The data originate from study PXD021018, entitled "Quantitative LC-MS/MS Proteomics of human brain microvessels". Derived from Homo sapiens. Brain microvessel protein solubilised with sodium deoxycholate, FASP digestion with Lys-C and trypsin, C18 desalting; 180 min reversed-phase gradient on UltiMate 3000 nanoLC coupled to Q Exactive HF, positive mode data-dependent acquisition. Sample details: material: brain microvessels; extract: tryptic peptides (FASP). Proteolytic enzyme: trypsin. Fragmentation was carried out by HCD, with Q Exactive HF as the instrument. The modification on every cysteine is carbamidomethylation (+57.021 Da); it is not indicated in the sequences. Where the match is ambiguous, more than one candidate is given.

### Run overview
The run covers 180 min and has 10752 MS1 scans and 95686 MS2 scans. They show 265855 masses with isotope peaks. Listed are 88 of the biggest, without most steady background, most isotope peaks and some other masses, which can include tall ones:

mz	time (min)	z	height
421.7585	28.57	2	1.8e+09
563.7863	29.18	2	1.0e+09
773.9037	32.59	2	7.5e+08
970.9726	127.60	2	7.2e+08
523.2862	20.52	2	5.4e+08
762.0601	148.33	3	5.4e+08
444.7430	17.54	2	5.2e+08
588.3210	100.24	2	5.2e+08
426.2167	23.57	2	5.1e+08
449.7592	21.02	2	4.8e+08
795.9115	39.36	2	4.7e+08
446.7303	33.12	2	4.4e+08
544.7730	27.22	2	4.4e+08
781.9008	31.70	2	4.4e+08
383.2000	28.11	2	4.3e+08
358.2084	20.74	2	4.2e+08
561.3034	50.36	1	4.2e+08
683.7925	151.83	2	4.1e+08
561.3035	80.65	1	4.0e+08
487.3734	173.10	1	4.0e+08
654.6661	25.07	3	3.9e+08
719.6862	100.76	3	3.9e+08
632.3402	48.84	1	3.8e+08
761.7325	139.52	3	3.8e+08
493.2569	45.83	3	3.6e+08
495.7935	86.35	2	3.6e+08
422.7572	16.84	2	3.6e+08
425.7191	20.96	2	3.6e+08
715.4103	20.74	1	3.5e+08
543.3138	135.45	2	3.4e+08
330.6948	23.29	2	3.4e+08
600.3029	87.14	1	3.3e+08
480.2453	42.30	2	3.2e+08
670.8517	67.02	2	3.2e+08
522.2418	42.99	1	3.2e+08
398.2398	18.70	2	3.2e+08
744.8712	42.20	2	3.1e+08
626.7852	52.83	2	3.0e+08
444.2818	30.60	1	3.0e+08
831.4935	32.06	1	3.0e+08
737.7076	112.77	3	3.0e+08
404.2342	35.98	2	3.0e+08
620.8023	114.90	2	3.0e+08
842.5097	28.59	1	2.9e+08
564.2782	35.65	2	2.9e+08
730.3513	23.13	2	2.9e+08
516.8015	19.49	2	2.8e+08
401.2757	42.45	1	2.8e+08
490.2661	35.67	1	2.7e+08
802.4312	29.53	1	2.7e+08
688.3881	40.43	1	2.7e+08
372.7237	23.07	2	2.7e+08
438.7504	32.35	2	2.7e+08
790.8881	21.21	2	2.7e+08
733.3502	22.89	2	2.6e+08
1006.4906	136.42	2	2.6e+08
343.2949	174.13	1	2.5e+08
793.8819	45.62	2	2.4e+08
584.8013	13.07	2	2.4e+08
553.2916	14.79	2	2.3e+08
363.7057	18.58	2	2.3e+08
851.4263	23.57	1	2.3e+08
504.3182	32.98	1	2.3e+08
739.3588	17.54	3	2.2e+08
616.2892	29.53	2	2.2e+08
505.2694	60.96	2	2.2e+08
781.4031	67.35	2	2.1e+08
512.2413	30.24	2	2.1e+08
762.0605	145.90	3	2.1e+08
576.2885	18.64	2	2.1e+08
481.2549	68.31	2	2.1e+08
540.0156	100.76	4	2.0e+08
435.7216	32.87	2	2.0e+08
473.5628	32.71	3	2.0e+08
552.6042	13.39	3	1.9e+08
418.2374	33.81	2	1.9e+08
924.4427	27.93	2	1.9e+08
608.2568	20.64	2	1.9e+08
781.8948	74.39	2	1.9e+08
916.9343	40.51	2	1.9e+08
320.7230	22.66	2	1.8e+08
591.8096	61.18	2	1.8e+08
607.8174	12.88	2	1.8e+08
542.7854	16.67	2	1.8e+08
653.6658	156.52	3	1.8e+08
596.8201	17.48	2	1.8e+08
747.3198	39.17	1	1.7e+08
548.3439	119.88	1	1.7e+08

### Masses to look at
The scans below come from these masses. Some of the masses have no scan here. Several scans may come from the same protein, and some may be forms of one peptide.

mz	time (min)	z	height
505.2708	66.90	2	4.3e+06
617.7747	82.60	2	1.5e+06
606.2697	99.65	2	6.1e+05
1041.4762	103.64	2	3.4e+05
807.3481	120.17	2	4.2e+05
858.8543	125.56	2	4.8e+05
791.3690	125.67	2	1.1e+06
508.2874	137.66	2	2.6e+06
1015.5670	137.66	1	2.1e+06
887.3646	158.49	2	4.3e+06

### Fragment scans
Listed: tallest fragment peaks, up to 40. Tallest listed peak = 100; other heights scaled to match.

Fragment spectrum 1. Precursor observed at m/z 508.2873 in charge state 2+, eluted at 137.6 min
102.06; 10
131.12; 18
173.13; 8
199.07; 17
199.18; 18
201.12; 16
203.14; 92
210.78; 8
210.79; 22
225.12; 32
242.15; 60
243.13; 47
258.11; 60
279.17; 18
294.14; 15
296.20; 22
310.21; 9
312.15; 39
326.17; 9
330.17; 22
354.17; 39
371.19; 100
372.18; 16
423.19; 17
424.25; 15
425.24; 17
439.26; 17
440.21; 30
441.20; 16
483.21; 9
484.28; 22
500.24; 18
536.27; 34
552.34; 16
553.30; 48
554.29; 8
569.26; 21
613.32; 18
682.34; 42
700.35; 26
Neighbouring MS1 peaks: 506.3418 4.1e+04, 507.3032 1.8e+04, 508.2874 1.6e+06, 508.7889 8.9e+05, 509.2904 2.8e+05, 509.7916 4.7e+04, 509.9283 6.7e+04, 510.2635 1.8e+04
Ions assigned: y2 203.14, b2 242.15, b3 371.19, b4 484.28, b5 613.32, b6 700.35, b2-NH3 225.12, b3-NH3 354.17, b6-H2O 682.34, int. SL-CO 173.13, int. SL 201.12, int. EL 243.13, int. QE 258.11, int. LES-H2O 312.15, int. LES 330.17, int. ELE 372.18, int. QELE 500.24, imm E 102.06
Peptide: LQELESLIA 99%

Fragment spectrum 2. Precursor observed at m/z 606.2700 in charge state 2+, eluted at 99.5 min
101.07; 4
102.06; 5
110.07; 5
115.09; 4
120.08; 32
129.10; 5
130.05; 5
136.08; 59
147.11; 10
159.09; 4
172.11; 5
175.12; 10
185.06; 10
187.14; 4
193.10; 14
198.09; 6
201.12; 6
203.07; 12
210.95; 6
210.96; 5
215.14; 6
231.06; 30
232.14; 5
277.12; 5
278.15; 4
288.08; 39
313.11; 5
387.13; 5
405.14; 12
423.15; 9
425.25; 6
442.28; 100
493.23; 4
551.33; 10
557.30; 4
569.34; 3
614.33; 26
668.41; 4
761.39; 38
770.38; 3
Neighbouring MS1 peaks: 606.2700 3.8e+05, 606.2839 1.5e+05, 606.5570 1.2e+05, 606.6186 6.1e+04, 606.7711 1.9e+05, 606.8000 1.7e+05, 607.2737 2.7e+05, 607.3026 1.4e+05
Ions assigned: y1 175.12, y2 232.14, y4 442.28, y5 557.30, y6 614.33, y7 761.39, b2 231.06, b3 288.08, y4-NH3 425.25, a2 203.07, imm F 120.08, imm Y 136.08
Peptide: DDGYFGDPLGR 99%

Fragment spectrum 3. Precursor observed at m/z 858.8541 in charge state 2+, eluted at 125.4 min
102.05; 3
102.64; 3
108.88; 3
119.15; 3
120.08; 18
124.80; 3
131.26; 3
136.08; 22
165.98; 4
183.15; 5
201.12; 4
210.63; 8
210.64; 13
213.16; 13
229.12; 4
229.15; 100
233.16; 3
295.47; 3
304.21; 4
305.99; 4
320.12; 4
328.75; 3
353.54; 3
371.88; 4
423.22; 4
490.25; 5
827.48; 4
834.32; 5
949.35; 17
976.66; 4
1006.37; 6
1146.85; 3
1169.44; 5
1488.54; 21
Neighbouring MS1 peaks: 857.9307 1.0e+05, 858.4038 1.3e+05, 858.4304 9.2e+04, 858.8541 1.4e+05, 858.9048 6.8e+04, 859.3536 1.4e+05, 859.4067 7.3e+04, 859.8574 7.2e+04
Ions assigned: y2 229.15, b6 834.32, b7 949.35, b8 1006.37, b9 1169.44, b12 1488.54, int. FGD 320.12, imm F 120.08, imm Y 136.08
Peptide: RCELCDDGYFGDPL 85%

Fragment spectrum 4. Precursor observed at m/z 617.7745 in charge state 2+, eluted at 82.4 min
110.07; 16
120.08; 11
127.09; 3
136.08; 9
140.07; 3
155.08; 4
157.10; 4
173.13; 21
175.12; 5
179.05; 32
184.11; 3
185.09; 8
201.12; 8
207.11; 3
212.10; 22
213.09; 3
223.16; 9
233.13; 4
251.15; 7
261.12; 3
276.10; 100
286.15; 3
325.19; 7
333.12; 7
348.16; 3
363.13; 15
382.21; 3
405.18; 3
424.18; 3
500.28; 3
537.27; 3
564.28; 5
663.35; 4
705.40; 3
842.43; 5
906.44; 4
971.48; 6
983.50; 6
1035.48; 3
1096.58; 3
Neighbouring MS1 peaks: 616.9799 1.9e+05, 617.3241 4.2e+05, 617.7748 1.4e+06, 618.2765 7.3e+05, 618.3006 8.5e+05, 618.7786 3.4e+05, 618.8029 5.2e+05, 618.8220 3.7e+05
Ions assigned: y1 179.05, y2 276.10, y3 363.13, b2-H2O 213.09, b4-H2O 424.18, b5-H2O 537.27, int. GP-CO 127.09, int. GP 155.08, int. SP-CO 157.10, int. PN-CO 184.11, int. SP 185.09, int. PN 212.10, int. PY-CO 233.13, int. PY 261.12, int. PNL 325.19, int. PYS 348.16, int. PNLG 382.21, int. GPYS 405.18, imm Y 136.08
Peptide: ETPNLGPYSPC 70%

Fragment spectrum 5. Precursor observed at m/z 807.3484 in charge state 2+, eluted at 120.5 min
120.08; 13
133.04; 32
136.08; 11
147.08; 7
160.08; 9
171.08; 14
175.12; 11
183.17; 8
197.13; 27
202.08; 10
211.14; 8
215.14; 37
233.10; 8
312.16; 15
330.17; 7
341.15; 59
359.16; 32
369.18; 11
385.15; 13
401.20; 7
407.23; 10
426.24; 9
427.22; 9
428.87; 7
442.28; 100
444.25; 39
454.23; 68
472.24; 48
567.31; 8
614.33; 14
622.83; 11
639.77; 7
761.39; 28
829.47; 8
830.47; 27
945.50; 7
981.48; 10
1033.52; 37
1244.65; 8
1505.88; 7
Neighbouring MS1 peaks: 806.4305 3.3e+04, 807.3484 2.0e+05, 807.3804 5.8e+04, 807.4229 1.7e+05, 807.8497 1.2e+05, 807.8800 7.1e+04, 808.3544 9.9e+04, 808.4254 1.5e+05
Compared with scan 2, the neutral mass is about 402.16 Da heavier. The peaks in common include scan 2's y1, y4, y6 and y7.
Ions assigned: y1 175.12, y4 442.28, y6 614.33, y7 761.39, y9 981.48, b3-H2O 385.15, a2 215.14, imm F 120.08, imm C(cam) 133.04, imm Y 136.08
Peptide: ELCDDGYFGDPLGR 90%

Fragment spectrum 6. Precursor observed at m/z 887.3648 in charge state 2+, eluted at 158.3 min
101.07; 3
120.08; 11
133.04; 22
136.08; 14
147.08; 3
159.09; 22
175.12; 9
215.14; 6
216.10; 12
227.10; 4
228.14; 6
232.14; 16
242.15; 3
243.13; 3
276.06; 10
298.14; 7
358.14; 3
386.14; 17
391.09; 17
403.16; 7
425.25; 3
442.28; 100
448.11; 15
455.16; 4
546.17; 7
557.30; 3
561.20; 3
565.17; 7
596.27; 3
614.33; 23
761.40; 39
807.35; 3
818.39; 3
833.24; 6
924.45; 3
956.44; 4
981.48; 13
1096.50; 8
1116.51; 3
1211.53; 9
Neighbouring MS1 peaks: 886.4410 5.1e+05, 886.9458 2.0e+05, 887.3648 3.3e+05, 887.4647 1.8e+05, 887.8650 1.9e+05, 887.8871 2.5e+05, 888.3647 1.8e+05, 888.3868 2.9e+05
Relative to scan 5, the neutral mass is about 160.03 Da heavier. The peaks in common include that scan's y1, y4, y6, y7 and y9.
Ions assigned: y1 175.12, y2 232.14, y4 442.28, y5 557.30, y6 614.33, y7 761.40, y8 924.45, y9 981.48, y10 1096.50, y11 1211.53, y14²⁺ 807.35, b3 403.16, y4-NH3 425.25, a1 133.04, int. EL-CO 215.14, int. EL 243.13, int. CD 276.06, int. CDD 391.09, int. CDDG 448.11, imm F 120.08, imm Y 136.08
Peptide: CELCDDGYFGDPLGR 99%

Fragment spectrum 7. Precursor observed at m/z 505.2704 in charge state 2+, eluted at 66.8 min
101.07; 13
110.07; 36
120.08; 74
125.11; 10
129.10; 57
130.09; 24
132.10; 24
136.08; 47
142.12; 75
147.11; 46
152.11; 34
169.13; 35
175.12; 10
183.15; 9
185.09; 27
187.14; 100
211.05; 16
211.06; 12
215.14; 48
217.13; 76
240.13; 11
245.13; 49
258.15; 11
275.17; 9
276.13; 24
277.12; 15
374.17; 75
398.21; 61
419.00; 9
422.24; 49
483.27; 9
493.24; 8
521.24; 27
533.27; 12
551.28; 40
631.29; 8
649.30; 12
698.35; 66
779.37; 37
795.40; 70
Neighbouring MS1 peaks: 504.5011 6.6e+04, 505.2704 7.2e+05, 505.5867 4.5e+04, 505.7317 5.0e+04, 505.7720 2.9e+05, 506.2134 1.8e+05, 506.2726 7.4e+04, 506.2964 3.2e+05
Ions assigned: y1 147.11, y2 275.17, y3 422.24, y4 551.28, y5 698.35, y6 795.40, y6²⁺ 398.21, b2 215.14, y1-H2O 129.10, y1-NH3 130.09, y2-NH3 258.15, y4-H2O 533.27, a2 187.14, int. PF-CO 217.13, int. PF 245.13, int. FQ 276.13, int. FE 277.12, int. PFE 374.17, int. PFEF 521.24, int. PFEFQ 649.30, imm Q 101.07, imm F 120.08
Peptide: LTPFEFQK 99%

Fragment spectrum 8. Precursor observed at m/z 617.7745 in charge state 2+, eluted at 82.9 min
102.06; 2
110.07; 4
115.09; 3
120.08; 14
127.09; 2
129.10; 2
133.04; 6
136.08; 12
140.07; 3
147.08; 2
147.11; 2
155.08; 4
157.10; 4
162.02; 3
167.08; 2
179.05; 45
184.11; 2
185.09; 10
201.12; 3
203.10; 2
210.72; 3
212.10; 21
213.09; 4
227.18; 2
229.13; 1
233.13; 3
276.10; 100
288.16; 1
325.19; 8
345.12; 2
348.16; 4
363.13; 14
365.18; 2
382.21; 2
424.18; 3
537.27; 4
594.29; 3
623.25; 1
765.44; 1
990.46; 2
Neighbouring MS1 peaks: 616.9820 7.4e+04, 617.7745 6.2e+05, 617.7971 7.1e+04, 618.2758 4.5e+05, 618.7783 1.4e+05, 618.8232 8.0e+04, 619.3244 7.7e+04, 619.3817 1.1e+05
Ions assigned: y1 179.05, y2 276.10, y3 363.13, y5 623.25, y3-H2O 345.12, b2-H2O 213.09, b4-H2O 424.18, b5-H2O 537.27, b6-H2O 594.29, a1 102.06, a2 203.10, int. GP-CO 127.09, int. GP 155.08, int. SP-CO 157.10, int. SP-H2O 167.08, int. PN-CO 184.11, int. SP 185.09, int. PN 212.10, int. PNL 325.19, int. PYS 348.16, int. PNLG 382.21, imm C(cam) 133.04, imm Y 136.08
Peptide: ETPNLGPYSPC 85%

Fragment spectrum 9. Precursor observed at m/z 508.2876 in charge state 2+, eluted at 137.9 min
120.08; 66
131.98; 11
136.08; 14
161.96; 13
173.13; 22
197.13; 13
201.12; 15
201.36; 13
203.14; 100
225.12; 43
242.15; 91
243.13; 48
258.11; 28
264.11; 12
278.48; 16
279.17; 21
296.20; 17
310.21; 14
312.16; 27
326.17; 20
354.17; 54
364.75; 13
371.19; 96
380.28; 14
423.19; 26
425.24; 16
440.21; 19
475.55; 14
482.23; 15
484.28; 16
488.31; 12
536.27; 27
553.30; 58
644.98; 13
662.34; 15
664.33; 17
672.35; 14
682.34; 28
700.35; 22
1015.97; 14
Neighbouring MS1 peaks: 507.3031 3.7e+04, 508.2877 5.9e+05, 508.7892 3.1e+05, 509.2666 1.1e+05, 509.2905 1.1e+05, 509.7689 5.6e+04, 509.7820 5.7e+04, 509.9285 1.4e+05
Same precursor as scan 1 and at about the same time. The peaks in common include scan 1's b2, b3, b4, b6 and y2.
Ions assigned: y2 203.14, b2 242.15, b3 371.19, b4 484.28, b6 700.35, b2-NH3 225.12, b3-NH3 354.17, b6-H2O 682.34, a6 672.35, int. SL-CO 173.13, int. SL 201.12, int. EL 243.13, int. QE 258.11
Peptide: LQELESLIA 99%

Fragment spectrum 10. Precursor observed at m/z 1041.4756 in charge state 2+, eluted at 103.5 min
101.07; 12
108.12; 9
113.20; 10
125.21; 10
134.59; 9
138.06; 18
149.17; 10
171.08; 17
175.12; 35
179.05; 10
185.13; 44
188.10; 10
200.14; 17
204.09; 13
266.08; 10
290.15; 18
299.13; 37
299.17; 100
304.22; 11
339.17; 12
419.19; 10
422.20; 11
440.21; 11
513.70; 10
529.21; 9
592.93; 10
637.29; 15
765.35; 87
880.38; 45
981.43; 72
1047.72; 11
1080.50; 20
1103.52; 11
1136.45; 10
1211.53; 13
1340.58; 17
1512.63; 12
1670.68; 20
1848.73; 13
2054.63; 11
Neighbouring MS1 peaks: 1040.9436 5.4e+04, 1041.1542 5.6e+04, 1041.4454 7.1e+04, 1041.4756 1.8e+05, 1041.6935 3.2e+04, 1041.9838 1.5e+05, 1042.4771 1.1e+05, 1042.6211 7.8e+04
Ions assigned: y1 175.12, y2 290.15, y3 419.19, y5 637.29, y6 765.35, y7 880.38, y8 981.43, y9 1080.50, y10 1211.53, y11 1340.58, y13 1512.63, y15 1670.68, b2 185.13, b3 299.17, imm Q 101.07
Peptide: IANLGTGDEMVTDQAFEDR 99%

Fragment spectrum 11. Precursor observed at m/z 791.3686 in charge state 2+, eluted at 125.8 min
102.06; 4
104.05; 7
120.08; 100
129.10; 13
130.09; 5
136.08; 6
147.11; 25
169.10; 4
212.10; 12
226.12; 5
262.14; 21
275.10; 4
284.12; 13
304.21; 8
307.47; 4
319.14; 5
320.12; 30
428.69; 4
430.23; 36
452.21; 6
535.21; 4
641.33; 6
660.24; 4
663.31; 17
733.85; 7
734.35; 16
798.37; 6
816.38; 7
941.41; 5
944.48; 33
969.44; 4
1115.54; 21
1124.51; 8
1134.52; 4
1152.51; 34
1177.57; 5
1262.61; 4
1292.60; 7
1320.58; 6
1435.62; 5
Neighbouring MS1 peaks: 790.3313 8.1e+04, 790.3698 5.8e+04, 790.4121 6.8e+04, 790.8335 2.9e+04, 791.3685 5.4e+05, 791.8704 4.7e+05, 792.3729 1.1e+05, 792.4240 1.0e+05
Ions assigned: none
Peptide: unassigned

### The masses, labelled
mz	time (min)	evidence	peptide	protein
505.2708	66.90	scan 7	LTPFEFQK	LAMC1
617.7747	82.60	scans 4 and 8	ETPNLGPYSPC	LAMC1
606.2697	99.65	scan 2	DDGYFGDPLGR	LAMC1
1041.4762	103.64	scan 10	IANLGTGDEMVTDQAFEDR	LAMC1
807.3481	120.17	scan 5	ELCDDGYFGDPLGR	LAMC1
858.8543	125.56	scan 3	RCELCDDGYFGDPL	LAMC1
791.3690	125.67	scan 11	unlabelled	-
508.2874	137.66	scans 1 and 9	LQELESLIA	LAMC1
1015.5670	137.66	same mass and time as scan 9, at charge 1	LQELESLIA	LAMC1
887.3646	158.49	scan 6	CELCDDGYFGDPLGR	LAMC1

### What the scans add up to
- Scans 1, 2, 3, 5, 6, 7, 8, 9 and 10: 8 peptides of Laminin subunit gamma-1 (LAMC1, P11047). These scans cover residues 639-646, 711-721, 803-818 and 1049-1074 of its 1609 residues. Scan 4 may belong here too.